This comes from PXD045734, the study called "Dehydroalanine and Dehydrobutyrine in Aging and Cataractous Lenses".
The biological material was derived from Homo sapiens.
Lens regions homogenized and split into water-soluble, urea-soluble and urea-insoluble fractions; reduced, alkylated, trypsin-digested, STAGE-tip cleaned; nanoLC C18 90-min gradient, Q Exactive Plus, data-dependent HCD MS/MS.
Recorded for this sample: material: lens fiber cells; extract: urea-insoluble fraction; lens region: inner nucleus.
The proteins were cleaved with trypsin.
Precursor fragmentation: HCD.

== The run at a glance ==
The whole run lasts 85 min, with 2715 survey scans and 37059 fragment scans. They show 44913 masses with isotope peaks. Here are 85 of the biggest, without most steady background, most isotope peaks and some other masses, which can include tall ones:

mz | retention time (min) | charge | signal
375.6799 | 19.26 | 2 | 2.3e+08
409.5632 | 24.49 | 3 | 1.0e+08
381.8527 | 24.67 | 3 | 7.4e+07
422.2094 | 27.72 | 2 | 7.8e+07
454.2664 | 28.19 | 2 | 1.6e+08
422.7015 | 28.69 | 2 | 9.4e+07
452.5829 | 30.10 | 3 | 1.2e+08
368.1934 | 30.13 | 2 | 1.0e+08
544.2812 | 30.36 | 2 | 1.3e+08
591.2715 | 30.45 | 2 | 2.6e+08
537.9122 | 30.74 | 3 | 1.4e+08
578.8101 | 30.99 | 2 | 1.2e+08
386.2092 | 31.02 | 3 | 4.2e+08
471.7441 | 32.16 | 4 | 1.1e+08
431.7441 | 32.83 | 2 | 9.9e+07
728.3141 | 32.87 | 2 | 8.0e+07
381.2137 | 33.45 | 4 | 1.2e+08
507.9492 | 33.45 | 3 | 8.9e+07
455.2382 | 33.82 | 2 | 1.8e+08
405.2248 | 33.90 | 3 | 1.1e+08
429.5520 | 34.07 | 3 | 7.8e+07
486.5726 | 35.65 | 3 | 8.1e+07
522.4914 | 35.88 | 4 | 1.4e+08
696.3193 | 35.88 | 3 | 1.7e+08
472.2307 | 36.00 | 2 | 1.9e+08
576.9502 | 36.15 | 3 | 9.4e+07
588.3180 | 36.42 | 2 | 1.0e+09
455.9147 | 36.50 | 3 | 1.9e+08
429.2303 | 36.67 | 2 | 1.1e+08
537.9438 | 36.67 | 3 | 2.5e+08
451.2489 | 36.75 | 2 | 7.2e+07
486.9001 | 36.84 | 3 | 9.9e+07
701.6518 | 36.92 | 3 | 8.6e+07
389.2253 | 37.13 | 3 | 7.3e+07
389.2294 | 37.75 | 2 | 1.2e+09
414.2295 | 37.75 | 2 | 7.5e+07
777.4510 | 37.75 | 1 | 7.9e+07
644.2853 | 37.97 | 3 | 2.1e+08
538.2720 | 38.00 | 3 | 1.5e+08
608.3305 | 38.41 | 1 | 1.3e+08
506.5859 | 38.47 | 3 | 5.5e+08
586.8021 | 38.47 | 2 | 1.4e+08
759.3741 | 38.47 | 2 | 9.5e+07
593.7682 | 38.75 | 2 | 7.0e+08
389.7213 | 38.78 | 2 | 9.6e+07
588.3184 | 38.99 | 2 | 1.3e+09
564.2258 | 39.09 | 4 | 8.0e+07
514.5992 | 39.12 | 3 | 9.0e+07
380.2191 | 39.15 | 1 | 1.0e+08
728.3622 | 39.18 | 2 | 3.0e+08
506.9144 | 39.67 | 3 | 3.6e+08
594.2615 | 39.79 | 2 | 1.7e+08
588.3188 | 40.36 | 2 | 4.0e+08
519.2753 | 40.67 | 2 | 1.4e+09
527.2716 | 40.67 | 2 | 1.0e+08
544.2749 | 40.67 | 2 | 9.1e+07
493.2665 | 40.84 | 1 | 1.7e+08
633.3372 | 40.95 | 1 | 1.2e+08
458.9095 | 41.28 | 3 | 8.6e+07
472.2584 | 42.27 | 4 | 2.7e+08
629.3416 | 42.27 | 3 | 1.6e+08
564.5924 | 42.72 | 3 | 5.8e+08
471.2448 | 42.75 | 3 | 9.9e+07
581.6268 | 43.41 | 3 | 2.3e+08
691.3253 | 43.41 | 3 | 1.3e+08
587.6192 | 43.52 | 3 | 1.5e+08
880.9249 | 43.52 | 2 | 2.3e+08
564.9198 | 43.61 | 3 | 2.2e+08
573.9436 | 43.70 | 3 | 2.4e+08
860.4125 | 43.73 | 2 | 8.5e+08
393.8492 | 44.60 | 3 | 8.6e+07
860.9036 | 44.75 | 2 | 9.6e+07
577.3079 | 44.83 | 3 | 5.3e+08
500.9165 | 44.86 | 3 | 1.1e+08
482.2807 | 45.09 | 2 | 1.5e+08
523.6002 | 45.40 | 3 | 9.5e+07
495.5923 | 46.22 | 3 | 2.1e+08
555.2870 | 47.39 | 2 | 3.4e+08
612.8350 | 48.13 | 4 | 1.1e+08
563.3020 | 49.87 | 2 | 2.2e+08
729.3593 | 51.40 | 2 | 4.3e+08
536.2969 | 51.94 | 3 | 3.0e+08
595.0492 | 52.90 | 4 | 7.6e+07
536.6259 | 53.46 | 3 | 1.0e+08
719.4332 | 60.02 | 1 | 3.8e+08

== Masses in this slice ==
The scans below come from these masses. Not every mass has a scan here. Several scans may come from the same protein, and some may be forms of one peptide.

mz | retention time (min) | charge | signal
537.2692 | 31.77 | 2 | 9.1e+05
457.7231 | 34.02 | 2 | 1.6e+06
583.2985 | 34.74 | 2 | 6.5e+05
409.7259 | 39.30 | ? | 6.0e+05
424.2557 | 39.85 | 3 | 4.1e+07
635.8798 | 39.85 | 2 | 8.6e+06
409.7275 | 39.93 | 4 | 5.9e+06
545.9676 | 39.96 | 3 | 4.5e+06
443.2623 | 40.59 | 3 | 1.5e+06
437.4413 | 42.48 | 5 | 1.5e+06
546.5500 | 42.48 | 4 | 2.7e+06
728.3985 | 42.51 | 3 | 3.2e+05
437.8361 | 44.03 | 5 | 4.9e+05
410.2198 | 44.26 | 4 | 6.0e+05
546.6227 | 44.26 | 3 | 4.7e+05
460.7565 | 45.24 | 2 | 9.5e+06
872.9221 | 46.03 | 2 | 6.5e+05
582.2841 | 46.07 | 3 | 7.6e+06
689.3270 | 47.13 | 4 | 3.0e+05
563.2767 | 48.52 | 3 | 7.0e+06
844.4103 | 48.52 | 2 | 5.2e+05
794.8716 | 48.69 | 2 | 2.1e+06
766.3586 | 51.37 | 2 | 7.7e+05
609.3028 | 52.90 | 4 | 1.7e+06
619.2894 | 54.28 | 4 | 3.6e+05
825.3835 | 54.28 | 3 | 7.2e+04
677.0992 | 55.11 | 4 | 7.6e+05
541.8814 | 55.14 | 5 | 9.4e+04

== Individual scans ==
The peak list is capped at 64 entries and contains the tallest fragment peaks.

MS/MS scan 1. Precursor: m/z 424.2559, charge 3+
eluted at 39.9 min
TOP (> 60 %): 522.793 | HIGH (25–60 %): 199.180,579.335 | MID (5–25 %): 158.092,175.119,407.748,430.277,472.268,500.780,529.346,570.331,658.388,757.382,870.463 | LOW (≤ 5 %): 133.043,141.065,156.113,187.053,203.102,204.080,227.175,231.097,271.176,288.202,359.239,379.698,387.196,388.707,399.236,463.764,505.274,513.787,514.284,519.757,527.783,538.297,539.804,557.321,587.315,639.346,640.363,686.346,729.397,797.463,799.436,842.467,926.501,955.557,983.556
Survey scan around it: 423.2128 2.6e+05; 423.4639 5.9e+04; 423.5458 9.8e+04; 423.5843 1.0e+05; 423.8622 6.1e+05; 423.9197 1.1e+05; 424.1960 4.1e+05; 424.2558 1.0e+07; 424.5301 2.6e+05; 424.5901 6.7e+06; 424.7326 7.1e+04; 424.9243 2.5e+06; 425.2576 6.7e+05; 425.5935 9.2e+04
Top candidate: LLTEREVAALR, probability 99%
What each peak is:
- 522.79: y9++
- 579.34: y10++
- 199.18: a2+
- 175.12: y1+
- 570.33: y10-H2O++
- 407.75: y7++
- 430.28: y4+
- 658.39: y6+
- 472.27: y8++
- 158.09: y1-NH3+
- 529.35: y5+
- 227.18: b2+
- 359.24: y3+
- 514.28: y9-NH3++
- 797.46: y7-NH3+
- 271.18: y2-NH3+
- 203.10: int. TE-CO
- 399.24: y7-NH3++
- 513.79: y9-H2O++
- 231.10: int. TE
- 288.20: y2+
- 387.20: int. TER
- 983.56: b9+
- 926.50: y8-NH3+
- 955.56: a9+

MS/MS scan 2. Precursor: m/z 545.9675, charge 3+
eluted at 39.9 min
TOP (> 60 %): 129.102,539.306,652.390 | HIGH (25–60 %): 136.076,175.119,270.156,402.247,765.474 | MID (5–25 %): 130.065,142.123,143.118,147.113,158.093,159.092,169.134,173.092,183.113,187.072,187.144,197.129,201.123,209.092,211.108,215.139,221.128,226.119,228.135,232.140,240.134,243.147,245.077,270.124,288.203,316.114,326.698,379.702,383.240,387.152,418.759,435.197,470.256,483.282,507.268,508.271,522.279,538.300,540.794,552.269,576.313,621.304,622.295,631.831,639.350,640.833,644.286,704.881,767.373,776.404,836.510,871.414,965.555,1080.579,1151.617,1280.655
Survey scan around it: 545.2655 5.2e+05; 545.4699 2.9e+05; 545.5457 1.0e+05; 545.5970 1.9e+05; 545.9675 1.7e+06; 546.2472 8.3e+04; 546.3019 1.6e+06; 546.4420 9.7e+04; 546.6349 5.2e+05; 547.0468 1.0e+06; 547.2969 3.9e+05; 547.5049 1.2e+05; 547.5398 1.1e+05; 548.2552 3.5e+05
Top candidate: LNKEADEALLHNLR, probability 99%
What each peak is:
- 539.31: y4+
- 652.39: y5+
- 175.12: y1+
- 402.25: y3+
- 270.16: y4++
- 765.47: y6+
- 288.20: y2+
- 836.51: y7+
- 704.88: y12++
- 640.83: y11++
- 316.11: int. EAD
- 1151.62: y10+
- 576.31: y10++
- 326.70: y5++
- 538.30: b5-H2O+
- 965.56: y8+
- 1080.58: y9+
- 508.27: y13+++
- 871.41: b8+
- 211.11: b2-NH3+
- 228.14: b2+
- 1280.66: y11+
- 631.83: y11-H2O++
- 418.76: y7++
- 158.09: y1-NH3+
- 245.08: int. DE
- 470.26: y12+++
- 540.79: y9++
- 522.28: y4-NH3+
- 383.24: y6++
- 187.07: int. AD
- 483.28: y8++
- 387.15: int. ADEA
- 243.15: int. NK

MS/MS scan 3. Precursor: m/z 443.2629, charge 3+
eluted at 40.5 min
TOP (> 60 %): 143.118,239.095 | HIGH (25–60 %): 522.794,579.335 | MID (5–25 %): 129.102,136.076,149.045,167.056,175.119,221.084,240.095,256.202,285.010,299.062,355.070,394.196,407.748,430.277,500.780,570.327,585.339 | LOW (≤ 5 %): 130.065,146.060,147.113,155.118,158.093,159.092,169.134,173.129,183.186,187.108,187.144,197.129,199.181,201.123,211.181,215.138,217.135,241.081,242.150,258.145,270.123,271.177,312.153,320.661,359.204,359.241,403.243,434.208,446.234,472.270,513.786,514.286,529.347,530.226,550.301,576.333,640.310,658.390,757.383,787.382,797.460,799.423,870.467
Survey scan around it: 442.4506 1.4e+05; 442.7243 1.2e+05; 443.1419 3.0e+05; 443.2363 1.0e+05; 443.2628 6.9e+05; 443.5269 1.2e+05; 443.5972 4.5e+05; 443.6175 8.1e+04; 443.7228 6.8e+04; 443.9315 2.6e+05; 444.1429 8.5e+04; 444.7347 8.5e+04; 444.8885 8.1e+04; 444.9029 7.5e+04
Top candidate: no peptide assigned

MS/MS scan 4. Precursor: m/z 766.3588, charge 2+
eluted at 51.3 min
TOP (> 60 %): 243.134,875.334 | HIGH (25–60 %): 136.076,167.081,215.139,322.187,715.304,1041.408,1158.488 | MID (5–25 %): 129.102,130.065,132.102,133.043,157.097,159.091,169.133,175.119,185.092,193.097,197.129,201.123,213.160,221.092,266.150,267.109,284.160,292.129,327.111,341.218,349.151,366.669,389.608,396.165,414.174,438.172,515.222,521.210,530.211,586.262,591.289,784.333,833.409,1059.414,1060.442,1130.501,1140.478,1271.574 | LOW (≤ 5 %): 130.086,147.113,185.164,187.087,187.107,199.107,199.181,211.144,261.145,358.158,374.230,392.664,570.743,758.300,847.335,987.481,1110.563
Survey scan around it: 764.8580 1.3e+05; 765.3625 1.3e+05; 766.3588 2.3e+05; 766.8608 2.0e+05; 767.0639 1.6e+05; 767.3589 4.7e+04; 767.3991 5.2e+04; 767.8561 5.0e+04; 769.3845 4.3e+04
Top candidate: HEFTAEC[Carbamidomethyl]PSVLEL, probability 99%
What each peak is:
- 243.13: y2-H2O+
- 875.33: b7+
- 715.30: b6+
- 1041.41: b9-H2O+
- 1158.49: b10+
- 167.08: int. PS-H2O
- 267.11: b2+
- 438.17: b7++
- 1059.41: b9+
- 185.09: int. PS
- 586.26: b5+
- 133.04: Imm-C(cam)
- 521.21: b9-H2O++
- 1140.48: b10-H2O+
- 266.15: int. PSV-H2O
- 349.15: b6-H2O++
- 284.16: int. PSV
- 132.10: y1+
- 1271.57: b11+
- 515.22: b4+
- 414.17: b3+
- 157.10: int. PS-CO
- 396.17: b3-H2O+
- 530.21: b9++
- 213.16: int. VL
- 185.16: int. VL-CO
- 847.34: a7+
- 187.11: int. SV
- 261.15: y2+
- 358.16: b6++
- 374.23: y3+
- 570.74: b10-H2O++

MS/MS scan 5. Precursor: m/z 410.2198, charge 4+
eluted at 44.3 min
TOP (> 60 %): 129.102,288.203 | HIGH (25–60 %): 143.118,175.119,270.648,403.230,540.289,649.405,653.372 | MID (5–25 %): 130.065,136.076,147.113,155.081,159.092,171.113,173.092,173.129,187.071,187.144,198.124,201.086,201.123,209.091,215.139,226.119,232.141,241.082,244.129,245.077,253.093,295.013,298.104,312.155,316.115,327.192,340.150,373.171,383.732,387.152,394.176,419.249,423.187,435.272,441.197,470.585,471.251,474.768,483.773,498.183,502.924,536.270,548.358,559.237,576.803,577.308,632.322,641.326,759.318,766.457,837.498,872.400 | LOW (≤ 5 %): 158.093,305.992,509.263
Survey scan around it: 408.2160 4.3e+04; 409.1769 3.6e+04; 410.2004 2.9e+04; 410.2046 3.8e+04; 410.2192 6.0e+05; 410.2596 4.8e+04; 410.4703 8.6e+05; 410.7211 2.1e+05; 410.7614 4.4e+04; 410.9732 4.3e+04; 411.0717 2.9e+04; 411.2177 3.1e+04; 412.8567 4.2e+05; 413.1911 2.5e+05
Top candidate: LN[Deamidated]KEADEALLHN[Deamidated]LR, probability 95%
What each peak is:
- 288.20: y2+
- 540.29: y4+
- 653.37: y5+
- 175.12: y1+
- 270.65: y4++
- 403.23: y3+
- 435.27: int. ALLH
- 316.12: int. EAD
- 766.46: y6+
- 327.19: y5++
- 244.13: int. N[Deamidated]K
- 245.08: int. DE
- 837.50: y7+
- 641.33: y11++
- 577.31: y10++ 13C
- 576.80: y10++
- 201.09: int. EA
- 173.09: int. EA-CO
- 298.10: int. EAD-H2O
- 474.77: y8-H2O++
- 253.09: int. HN[Deamidated]
- 387.15: int. ADEA
- 373.17: int. N[Deamidated]KE
- 383.73: y6++
- 470.59: y12+++
- 632.32: y11-H2O++
- 419.25: y7++
- 201.12: a2+
- 483.77: y8++
- 872.40: b8+
- 187.07: int. AD
- 158.09: y1-NH3+

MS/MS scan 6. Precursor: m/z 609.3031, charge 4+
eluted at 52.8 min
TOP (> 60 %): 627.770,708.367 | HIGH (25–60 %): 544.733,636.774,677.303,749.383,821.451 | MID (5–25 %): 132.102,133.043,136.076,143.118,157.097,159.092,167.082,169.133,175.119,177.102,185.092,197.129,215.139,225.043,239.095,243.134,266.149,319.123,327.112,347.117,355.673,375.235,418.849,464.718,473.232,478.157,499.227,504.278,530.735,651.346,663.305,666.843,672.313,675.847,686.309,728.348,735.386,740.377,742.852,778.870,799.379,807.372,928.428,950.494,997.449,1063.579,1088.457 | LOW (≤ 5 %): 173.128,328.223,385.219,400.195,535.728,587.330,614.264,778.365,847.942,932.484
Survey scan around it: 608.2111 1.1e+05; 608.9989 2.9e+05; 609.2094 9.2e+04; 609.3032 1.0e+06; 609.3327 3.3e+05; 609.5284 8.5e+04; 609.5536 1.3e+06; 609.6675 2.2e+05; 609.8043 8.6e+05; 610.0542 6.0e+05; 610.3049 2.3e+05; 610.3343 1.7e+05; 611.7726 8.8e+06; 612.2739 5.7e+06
Top candidate: RH[Carbamidomethyl]EFTAEC[Carbamidomethyl]PSVLELGFETVR, probability 40% or RHE[Carbamidomethyl]FTAEC[Carbamidomethyl]PSVLELGFETVR, probability 20% or [Carbamidomethyl]-RHEFTAEC[Carbamidomethyl]PSVLELGFETVR, probability 15%
What each peak is (best match):
- 708.37: y6+
- 627.77: b10-H2O++
- 544.73: b8++
- 821.45: y7+
- 677.30: b11-H2O++
- 636.77: b10++
- 651.35: y5+
- 928.43: b7+
- 950.49: y8+
- 504.28: y4+
- 464.72: b7++
- 375.24: y3+
- 175.12: y1+
- 1088.46: b8+
- 243.13: int. LE
- 167.08: int. PS-H2O
- 686.31: b11++
- 1063.58: y9+
- 807.37: b13++
- 133.04: Imm-C(cam)
- 215.14: int. LE-CO
- 742.85: b12++
- 799.38: b6+
- 157.10: int. PS-CO
- 185.09: int. PS
- 728.35: b5+
- 355.67: b5-H2O++
- 932.48: y8-H2O+
- 535.73: b8-H2O++
- 400.20: b6++

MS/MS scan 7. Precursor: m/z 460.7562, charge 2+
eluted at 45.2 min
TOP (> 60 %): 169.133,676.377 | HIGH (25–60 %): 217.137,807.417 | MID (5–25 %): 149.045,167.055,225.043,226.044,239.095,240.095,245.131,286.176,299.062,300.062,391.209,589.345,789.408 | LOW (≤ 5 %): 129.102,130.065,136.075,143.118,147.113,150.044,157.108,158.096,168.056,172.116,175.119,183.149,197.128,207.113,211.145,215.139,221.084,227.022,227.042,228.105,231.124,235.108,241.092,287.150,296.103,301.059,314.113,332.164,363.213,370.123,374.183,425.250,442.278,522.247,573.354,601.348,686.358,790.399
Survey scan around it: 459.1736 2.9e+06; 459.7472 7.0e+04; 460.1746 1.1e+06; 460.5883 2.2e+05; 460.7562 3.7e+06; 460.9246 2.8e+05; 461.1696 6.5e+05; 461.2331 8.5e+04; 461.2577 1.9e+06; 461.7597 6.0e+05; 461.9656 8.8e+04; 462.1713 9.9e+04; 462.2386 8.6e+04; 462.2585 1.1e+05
Top candidate: unidentified

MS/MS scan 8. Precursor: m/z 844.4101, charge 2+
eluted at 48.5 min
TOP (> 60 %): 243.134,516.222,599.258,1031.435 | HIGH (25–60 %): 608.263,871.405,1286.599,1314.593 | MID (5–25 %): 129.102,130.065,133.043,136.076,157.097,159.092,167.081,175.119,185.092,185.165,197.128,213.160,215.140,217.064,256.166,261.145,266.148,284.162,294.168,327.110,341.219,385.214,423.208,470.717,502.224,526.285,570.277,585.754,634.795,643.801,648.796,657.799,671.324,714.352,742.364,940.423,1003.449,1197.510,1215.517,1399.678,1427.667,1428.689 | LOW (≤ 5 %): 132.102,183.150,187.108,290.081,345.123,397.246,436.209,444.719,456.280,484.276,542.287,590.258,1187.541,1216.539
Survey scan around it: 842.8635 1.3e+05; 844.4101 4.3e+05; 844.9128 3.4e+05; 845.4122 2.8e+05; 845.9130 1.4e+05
Against scan 4, this peptide measures about 156.10 Da heavier. Recurring here: that scan's y1+ and y2+. Moved by the same mass: that scan's b2+ to 423.21 (b3+ here), b3+ to 570.28 (b4+ here), b4+ to 671.32 (b5+ here), b5+ to 742.36 (b6+ here), b6+ to 871.41 (b7+ here).
Top candidate: RHEFTAEC[Carbamidomethyl]PSVLEL, probability 99%
What each peak is:
- 599.26: b10-H2O++
- 243.13: y2-H2O+
- 516.22: b8++
- 1031.44: b8+
- 871.41: b7+
- 1286.60: a11+
- 1314.59: b11+
- 608.26: b10++
- 648.80: b11-H2O++
- 167.08: int. PS-H2O
- 1197.51: b10-H2O+
- 1215.52: b10+
- 284.16: int. PSV
- 266.15: int. PSV-H2O
- 742.36: b6+
- 185.09: int. PS
- 327.11: int. C[Carbamidomethyl]PS-H2O
- 671.32: b5+
- 1399.68: a12+
- 526.29: int. PSVLE
- 1427.67: b12+
- 133.04: Imm-C(cam)
- 570.28: b4+
- 657.80: b11++
- 213.16: int. VL
- 423.21: b3+
- 294.17: b2+
- 261.15: y2+
- 157.10: int. PS-CO
- 185.17: int. VL-CO
- 132.10: y1+
- 397.25: int. PSVL
- 187.11: int. SV
- 436.21: b7++
- 345.12: int. C[Carbamidomethyl]PS
- 290.08: int. EC[Carbamidomethyl]
- 542.29: a4+

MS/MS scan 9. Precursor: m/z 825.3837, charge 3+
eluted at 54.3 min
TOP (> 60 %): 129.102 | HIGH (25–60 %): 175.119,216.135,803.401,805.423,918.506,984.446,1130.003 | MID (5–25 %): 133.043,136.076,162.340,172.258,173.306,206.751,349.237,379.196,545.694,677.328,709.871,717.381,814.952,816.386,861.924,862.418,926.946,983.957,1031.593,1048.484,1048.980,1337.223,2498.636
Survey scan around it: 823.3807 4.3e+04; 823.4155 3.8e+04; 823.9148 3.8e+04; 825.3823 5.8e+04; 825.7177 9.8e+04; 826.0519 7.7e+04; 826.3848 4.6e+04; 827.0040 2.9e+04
Top candidate: SKYEN[Deamidated]EC[Carbamidomethyl]EC[Carbamidomethyl]Q[Deamidated]LLLKEMLER, probability 90%
What each peak is:
- 805.42: y6+
- 918.51: y7+
- 216.14: b2+
- 175.12: y1+
- 1130.00: y17++
- 1048.98: y16++ 13C
- 1031.59: y8+
- 136.08: Imm-Y
- 983.96: y15++
- 677.33: y5+
- 862.42: y13++ 13C
- 1048.48: y16++
- 861.92: y13++
- 133.04: Imm-C(cam)
- 379.20: b3+
- 717.38: y11++

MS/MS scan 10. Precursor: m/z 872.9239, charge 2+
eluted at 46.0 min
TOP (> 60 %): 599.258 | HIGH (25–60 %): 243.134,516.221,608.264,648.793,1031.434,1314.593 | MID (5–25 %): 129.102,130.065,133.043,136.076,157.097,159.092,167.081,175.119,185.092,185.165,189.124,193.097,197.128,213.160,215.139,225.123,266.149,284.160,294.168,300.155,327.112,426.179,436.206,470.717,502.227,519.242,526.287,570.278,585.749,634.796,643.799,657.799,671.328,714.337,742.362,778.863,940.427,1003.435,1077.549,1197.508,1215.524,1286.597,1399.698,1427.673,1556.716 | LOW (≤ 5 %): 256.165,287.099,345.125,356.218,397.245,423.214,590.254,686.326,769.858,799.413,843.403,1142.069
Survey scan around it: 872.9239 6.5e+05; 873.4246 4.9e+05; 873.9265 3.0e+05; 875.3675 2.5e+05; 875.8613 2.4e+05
Compared with scan 8, the neutral mass is about 57.03 Da heavier. The peaks in common include that scan's b7++, b8+, b8++, b10+, b10++, b11+, b11++ and b12+. Shifted by that mass: scan 8's y1+ to 189.12 (y2+ here).
Top candidate: RHEFTAEC[Carbamidomethyl]PSVLELG, probability 99%
What each peak is:
- 599.26: b10-H2O++
- 1031.43: b8+
- 648.79: b11-H2O++
- 516.22: b8++
- 608.26: b10++
- 243.13: int. LE
- 1314.59: b11+
- 1286.60: a11+
- 714.34: b12++
- 657.80: b11++
- 1197.51: b10-H2O+
- 215.14: int. LE-CO
- 189.12: y2+
- 778.86: b13++
- 167.08: int. PS-H2O
- 1215.52: b10+
- 225.12: int. LE-H2O
- 266.15: int. PSV-H2O
- 284.16: int. PSV
- 526.29: int. PSVLE
- 1556.72: b13+
- 1003.44: a8+
- 1427.67: b12+
- 671.33: b5+
- 327.11: int. C[Carbamidomethyl]PS-H2O
- 742.36: b6+
- 133.04: Imm-C(cam)
- 185.09: int. PS
- 436.21: b7++
- 300.16: y3-H2O+
- 157.10: int. PS-CO
- 294.17: b2+
- 213.16: int. VL
- 570.28: b4+
- 185.17: int. VL-CO
- 423.21: b3+
- 769.86: b13-H2O++
- 356.22: int. LEL
- 397.25: int. PSVL
- 345.13: int. C[Carbamidomethyl]PS

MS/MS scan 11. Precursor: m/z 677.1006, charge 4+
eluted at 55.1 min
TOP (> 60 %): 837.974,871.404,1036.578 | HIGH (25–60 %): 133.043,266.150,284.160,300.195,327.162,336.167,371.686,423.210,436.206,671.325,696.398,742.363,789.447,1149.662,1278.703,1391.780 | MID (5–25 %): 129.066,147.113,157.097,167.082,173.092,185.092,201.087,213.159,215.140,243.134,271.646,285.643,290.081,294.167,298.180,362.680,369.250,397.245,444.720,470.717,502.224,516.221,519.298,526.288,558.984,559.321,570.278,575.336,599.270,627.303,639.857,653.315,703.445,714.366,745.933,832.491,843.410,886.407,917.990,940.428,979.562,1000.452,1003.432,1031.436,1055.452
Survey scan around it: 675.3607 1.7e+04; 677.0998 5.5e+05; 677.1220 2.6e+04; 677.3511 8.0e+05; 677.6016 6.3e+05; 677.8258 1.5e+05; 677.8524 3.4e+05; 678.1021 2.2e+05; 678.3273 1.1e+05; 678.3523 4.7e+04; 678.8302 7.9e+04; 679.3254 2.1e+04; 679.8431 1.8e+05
Against scan 10, the neutral mass is about 960.54 Da heavier. Shared peaks include that scan's b2+, b3+, b4+, b5+, b6+, b7++, b8+ and b8++. Shifted by that mass: scan 10's y2+ to 1149.66 (y10+ here).
Top candidate: RHEFTAEC[Carbamidomethyl]PSVLELGFETVRSLK, probability 99%
What each peak is:
- 871.40: b7+
- 837.97: y15++
- 1036.58: y9+
- 133.04: Imm-C(cam)
- 327.16: b5-H2O++
- 742.36: b6+
- 436.21: b7++
- 696.40: y12++
- 1149.66: y10+
- 1278.70: y11+
- 423.21: b3+
- 284.16: int. PSV
- 789.45: y14++
- 671.33: b5+
- 1391.78: y12+
- 336.17: b5++
- 266.15: int. PSV-H2O
- 371.69: b6++
- 1031.44: b8+
- 843.41: a7+
- 185.09: int. PS
- 570.28: b4+
- 516.22: b8++
- 167.08: int. PS-H2O
- 575.34: y10++
- 362.68: b6-H2O++
- 832.49: y7+
- 559.32: y15+++ 13C
- 173.09: int. TA
- 745.93: y13++
- 526.29: int. PSVLE
- 290.08: int. EC[Carbamidomethyl]
- 979.56: y8+
- 558.98: y15+++
- 703.45: y6+
- 639.86: y11++
- 653.32: b5-H2O+
- 714.37: a6+
- 243.13: int. LE
- 294.17: b2+
- 917.99: y16++
- 147.11: y1+
- 285.64: b4++
- 397.25: int. PSVL
- 157.10: int. PS-CO
- 215.14: int. LE-CO
- 201.09: int. AE
- 213.16: int. VL

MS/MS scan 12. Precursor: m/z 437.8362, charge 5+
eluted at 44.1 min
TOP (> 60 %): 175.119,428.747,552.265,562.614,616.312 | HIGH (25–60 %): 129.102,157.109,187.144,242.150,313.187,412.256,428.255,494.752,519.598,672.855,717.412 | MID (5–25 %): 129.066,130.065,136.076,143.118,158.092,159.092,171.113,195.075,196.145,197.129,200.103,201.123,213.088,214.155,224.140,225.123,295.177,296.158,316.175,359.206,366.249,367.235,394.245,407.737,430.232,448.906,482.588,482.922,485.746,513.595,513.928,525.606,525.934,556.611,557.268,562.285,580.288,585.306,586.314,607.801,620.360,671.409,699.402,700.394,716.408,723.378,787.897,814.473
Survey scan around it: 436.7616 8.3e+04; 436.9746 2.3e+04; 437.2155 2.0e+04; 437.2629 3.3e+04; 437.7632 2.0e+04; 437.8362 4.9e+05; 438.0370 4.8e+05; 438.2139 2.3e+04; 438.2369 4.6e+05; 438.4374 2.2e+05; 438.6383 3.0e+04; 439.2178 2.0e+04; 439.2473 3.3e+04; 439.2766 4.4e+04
Top candidate: QLAVAQQTLKN[Deamidated]ELDRYHR at M+1, probability 45% or QLAVAQQ[Deamidated]TLKN[Deamidated]ELDRYHR, probability 40% or QLAVAQ[Deamidated]QTLKN[Deamidated]ELDRYHR, probability 5%
What each peak is (best match):
- 175.12: y1+
- 616.31: y9++
- 552.27: y8++
- 313.19: b3+
- 157.11: y1-H2O+
- 494.75: y7++
- 242.15: b2+
- 412.26: b4+
- 672.86: y10++
- 143.12: int. AV-CO
- 394.25: b4-H2O+
- 316.18: y4++
- 295.18: b3-H2O+
- 136.08: Imm-Y
- 723.38: y11++
- 158.09: y1-NH3+
- 482.92: y11+++ 13C
- 482.59: y11+++
- 430.23: y6++
- 214.16: a2+
- 224.14: b2-H2O+
- 607.80: y9-NH3++
- 296.16: b3-NH3+
- 448.91: y10+++
- 225.12: b2-NH3+
- 200.10: int. AQ
- 485.75: y7-H2O++
- 171.11: int. AV

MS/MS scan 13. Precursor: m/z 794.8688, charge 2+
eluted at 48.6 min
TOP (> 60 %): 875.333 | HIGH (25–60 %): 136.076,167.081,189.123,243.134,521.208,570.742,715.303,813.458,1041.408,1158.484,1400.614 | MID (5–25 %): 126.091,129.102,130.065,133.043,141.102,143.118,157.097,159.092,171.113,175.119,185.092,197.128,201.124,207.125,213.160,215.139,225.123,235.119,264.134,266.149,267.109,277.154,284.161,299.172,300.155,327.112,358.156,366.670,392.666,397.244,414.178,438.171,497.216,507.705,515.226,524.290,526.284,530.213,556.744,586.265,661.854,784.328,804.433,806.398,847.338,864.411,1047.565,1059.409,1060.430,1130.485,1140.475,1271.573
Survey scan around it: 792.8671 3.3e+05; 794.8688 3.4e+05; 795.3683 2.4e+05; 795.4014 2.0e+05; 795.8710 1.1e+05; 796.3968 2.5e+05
Against scan 4, this peptide measures about 57.02 Da heavier. The peaks in common include that scan's b5+, b6+, b7+, b7++, b9+, b9++, b10+ and b11+. Moved by the same mass: scan 4's y1+ to 189.12 (y2+ here).
Top candidate: HEFTAEC[Carbamidomethyl]PSVLELG, probability 99%
What each peak is:
- 875.33: b7+
- 715.30: b6+
- 243.13: int. LE
- 1158.48: b10+
- 1041.41: b9-H2O+
- 570.74: b10-H2O++
- 521.21: b9-H2O++
- 189.12: y2+
- 167.08: int. PS-H2O
- 1400.61: b12+
- 215.14: int. LE-CO
- 1059.41: b9+
- 438.17: b7++
- 1271.57: b11+
- 1140.48: b10-H2O+
- 266.15: int. PSV-H2O
- 225.12: int. LE-H2O
- 133.04: Imm-C(cam)
- 586.27: b5+
- 267.11: b2+
- 185.09: int. PS
- 530.21: b9++
- 526.28: int. PSVLE
- 171.11: y2-H2O+
- 284.16: int. PSV
- 515.23: b4+
- 213.16: int. VL
- 397.24: int. PSVL
- 300.16: y3-H2O+
- 497.22: b4-H2O+
- 847.34: a7+
- 414.18: b3+
- 157.10: int. PS-CO

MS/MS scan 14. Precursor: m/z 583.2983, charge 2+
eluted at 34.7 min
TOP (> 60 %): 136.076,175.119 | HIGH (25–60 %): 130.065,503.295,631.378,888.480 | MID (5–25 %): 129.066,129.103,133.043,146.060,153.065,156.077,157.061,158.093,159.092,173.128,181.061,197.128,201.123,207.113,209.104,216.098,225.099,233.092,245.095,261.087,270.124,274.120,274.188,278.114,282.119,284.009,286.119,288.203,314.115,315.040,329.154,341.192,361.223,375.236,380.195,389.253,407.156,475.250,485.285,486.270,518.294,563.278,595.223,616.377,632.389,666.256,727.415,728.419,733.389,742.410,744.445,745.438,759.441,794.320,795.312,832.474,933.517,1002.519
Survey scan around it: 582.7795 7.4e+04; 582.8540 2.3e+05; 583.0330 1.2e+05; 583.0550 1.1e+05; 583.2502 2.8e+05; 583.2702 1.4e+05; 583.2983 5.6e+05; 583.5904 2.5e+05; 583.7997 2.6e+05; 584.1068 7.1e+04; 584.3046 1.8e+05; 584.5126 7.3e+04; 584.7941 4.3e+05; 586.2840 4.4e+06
Top candidate: YNEQIETLR, probability 99%
What each peak is:
- 136.08: Imm-Y
- 175.12: y1+
- 631.38: y5+
- 888.48: y7+
- 518.29: y4+
- 759.44: y6+
- 278.11: b2+
- 1002.52: y8+
- 158.09: y1-NH3+
- 389.25: y3+
- 261.09: b2-NH3+
- 407.16: b3+
- 288.20: y2+
- 742.41: y6-NH3+

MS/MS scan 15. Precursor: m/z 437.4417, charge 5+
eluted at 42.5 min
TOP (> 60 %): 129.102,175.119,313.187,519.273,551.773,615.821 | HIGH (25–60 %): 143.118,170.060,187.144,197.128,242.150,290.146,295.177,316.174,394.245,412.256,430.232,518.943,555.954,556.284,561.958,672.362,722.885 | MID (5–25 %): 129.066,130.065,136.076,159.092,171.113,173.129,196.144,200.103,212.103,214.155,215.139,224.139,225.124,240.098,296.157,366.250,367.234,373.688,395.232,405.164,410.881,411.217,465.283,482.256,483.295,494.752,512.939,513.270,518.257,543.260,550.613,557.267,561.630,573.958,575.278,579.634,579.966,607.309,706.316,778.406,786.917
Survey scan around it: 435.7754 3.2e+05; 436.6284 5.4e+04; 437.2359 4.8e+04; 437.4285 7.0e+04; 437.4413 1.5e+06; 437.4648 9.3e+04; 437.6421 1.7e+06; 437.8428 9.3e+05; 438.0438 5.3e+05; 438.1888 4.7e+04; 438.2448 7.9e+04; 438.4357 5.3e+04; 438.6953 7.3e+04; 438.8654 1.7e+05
Top candidate: QLAVAQQTLKNELDRYHR, probability 99%
What each peak is:
- 615.82: y9++
- 175.12: y1+
- 551.77: y8++
- 313.19: b3+
- 242.15: b2+
- 187.14: int. TL-CO
- 672.36: y10++
- 197.13: int. TL-H2O
- 412.26: b4+
- 394.25: b4-H2O+
- 295.18: b3-H2O+
- 316.17: y4++
- 143.12: int. AV-CO
- 722.89: y11++
- 430.23: y6++
- 482.26: y11+++
- 214.16: a2+
- 494.75: y7++
- 607.31: y9-NH3++
- 200.10: int. AQ
- 224.14: b2-H2O+
- 395.23: b4-NH3+
- 543.26: y8-NH3++
- 296.16: b3-NH3+
- 136.08: Imm-Y
- 483.30: b5+
- 225.12: b2-NH3+
- 778.41: y12-NH3++
- 465.28: b5-H2O+
- 215.14: int. TL
- 373.69: y5++
- 171.11: int. AV
- 786.92: y12++
- 410.88: y9+++

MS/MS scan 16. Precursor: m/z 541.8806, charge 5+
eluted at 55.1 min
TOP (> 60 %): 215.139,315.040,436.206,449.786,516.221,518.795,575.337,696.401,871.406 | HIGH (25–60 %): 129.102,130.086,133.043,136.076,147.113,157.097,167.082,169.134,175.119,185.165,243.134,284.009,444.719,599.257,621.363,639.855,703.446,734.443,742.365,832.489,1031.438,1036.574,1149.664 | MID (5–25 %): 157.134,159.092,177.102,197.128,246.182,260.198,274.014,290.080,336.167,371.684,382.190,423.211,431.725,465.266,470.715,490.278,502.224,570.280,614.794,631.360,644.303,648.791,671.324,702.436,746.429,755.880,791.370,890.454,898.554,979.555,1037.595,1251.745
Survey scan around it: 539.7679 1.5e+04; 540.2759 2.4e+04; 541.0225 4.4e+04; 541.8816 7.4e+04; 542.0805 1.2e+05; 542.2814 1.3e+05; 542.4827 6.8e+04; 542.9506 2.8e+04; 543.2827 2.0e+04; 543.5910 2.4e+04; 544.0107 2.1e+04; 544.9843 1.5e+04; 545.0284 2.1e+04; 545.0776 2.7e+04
The same neutral mass as scan 11, at another charge and at about the same time. Recurring here: that scan's y6+, y7+, y8+, y9+, y10+, y10++, y11++ and y12++.
Top candidate: RHEFTAEC[Carbamidomethyl]PSVLELGFETVRSLK, probability 99%
What each peak is:
- 575.34: y10++
- 516.22: b8++
- 518.80: y9++
- 696.40: y12++
- 871.41: b7+
- 436.21: b7++
- 215.14: int. LE-CO
- 599.26: b10-H2O++
- 639.86: y11++
- 133.04: Imm-C(cam)
- 1036.57: y9+
- 243.13: int. LE
- 742.37: b6+
- 703.45: y6+
- 832.49: y7+
- 129.10: y1-H2O+
- 1031.44: b8+
- 1149.66: y10+
- 130.09: y1-NH3+
- 147.11: y1+
- 371.68: b6++
- 423.21: b3+
- 648.79: b11-H2O++
- 260.20: y2+
- 490.28: y8++
- 336.17: b5++
- 671.32: b5+
- 290.08: int. EC[Carbamidomethyl]
- 570.28: b4+
- 979.56: y8+

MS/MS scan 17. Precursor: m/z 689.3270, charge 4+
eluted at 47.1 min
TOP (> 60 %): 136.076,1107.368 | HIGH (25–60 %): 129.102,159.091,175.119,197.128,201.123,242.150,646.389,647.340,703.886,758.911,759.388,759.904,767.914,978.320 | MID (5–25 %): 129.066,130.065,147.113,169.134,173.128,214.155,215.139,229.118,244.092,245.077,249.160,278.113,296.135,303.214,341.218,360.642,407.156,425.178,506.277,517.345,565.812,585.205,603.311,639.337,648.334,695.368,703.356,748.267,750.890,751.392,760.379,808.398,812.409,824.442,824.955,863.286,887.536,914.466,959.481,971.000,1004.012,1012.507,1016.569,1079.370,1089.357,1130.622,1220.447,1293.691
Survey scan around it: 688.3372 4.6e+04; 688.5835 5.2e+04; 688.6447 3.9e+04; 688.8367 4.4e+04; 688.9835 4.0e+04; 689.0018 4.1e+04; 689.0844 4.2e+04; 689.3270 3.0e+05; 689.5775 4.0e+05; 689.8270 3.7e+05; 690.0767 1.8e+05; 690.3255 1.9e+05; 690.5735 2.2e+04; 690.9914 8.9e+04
Top candidate: SAHEC[Carbamidomethyl]YDDEIQLYNEQIETLRK, probability 99%
What each peak is:
- 1107.37: b9+
- 136.08: Imm-Y
- 647.34: y10++
- 759.39: y12-NH3++
- 646.39: y5+
- 703.89: y11++
- 978.32: b8+
- 758.91: y12-H2O++
- 767.91: y12++
- 242.15: int. IQ
- 197.13: int. TL-H2O
- 129.10: y1-H2O+
- 1293.69: y10+
- 214.16: int. IQ-CO
- 585.21: b5+
- 887.54: y7+
- 1130.62: y9+
- 565.81: y9++
- 425.18: b4+
- 517.35: y4+
- 1016.57: y8+
- 863.29: b7+
- 296.14: b3+
- 278.11: int. YN
- 245.08: int. DE
- 1079.37: a9+
- 748.27: b6+
- 1220.45: b10+
- 303.21: y2+
- 824.44: y13++
- 147.11: y1+
- 695.37: y11-NH3++
- 215.14: int. TL
- 244.09: int. NE
- 407.16: int. YNE
- 1089.36: b9-H2O+
- 1004.01: y16++

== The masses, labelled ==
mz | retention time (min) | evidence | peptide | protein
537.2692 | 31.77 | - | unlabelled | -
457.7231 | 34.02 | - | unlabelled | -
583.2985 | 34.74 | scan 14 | YNEQIETLR | BFSP1
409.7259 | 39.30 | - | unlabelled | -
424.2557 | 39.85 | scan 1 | LLTEREVAALR | BFSP1
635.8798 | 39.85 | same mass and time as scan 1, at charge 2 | LLTEREVAALR | BFSP1
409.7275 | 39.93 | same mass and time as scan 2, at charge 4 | LNKEADEALLHNLR | BFSP1
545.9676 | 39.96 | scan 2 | LNKEADEALLHNLR | BFSP1
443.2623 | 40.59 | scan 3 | unlabelled | -
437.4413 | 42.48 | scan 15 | QLAVAQQTLKNELDRYHR | BFSP1
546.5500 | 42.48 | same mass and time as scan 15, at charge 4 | QLAVAQQTLKNELDRYHR | BFSP1
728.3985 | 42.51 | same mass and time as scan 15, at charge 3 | QLAVAQQTLKNELDRYHR | BFSP1
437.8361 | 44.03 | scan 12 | QLAVAQQTLKN[Deamidated]ELDRYHR at M+1 (modification uncertain) | BFSP1
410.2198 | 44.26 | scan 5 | LN[Deamidated]KEADEALLHN[Deamidated]LR | BFSP1
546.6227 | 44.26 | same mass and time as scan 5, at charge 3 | LN[Deamidated]KEADEALLHN[Deamidated]LR | BFSP1
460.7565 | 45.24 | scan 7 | unlabelled | -
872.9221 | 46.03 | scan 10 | RHEFTAEC[Carbamidomethyl]PSVLELG | CRYBA4
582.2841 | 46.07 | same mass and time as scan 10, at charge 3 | RHEFTAEC[Carbamidomethyl]PSVLELG | CRYBA4
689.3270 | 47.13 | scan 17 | SAHEC[Carbamidomethyl]YDDEIQLYNEQIETLRK | BFSP1
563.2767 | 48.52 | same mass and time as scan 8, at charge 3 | RHEFTAEC[Carbamidomethyl]PSVLEL | CRYBA4
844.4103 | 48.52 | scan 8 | RHEFTAEC[Carbamidomethyl]PSVLEL | CRYBA4
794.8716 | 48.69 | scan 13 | HEFTAEC[Carbamidomethyl]PSVLELG | CRYBA4
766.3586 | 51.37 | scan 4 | HEFTAEC[Carbamidomethyl]PSVLEL | CRYBA4
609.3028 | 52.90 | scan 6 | RH[Carbamidomethyl]EFTAEC[Carbamidomethyl]PSVLELGFETVR (only a guess) | CRYBA4, if the peptide is right
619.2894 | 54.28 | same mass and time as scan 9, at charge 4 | SKYEN[Deamidated]EC[Carbamidomethyl]EC[Carbamidomethyl]Q[Deamidated]LLLKEMLER | BFSP1
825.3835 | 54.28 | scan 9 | SKYEN[Deamidated]EC[Carbamidomethyl]EC[Carbamidomethyl]Q[Deamidated]LLLKEMLER | BFSP1
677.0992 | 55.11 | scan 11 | RHEFTAEC[Carbamidomethyl]PSVLELGFETVRSLK | CRYBA4
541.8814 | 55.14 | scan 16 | RHEFTAEC[Carbamidomethyl]PSVLELGFETVRSLK | CRYBA4

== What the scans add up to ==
- Scans 1, 2, 5, 9, 12, 14, 15 and 17: 6 peptides of Filensin (BFSP1, Q12934). These scans cover residues 125-157, 212-222, 255-276 and 294-311 of its 665 residues.
- Scans 4, 8, 10, 11, 13 and 16: 5 peptides of Beta-crystallin A4 (CRYBA4, P53673). These scans cover residues 26-48 of its 196 residues. Scan 6 may belong here too.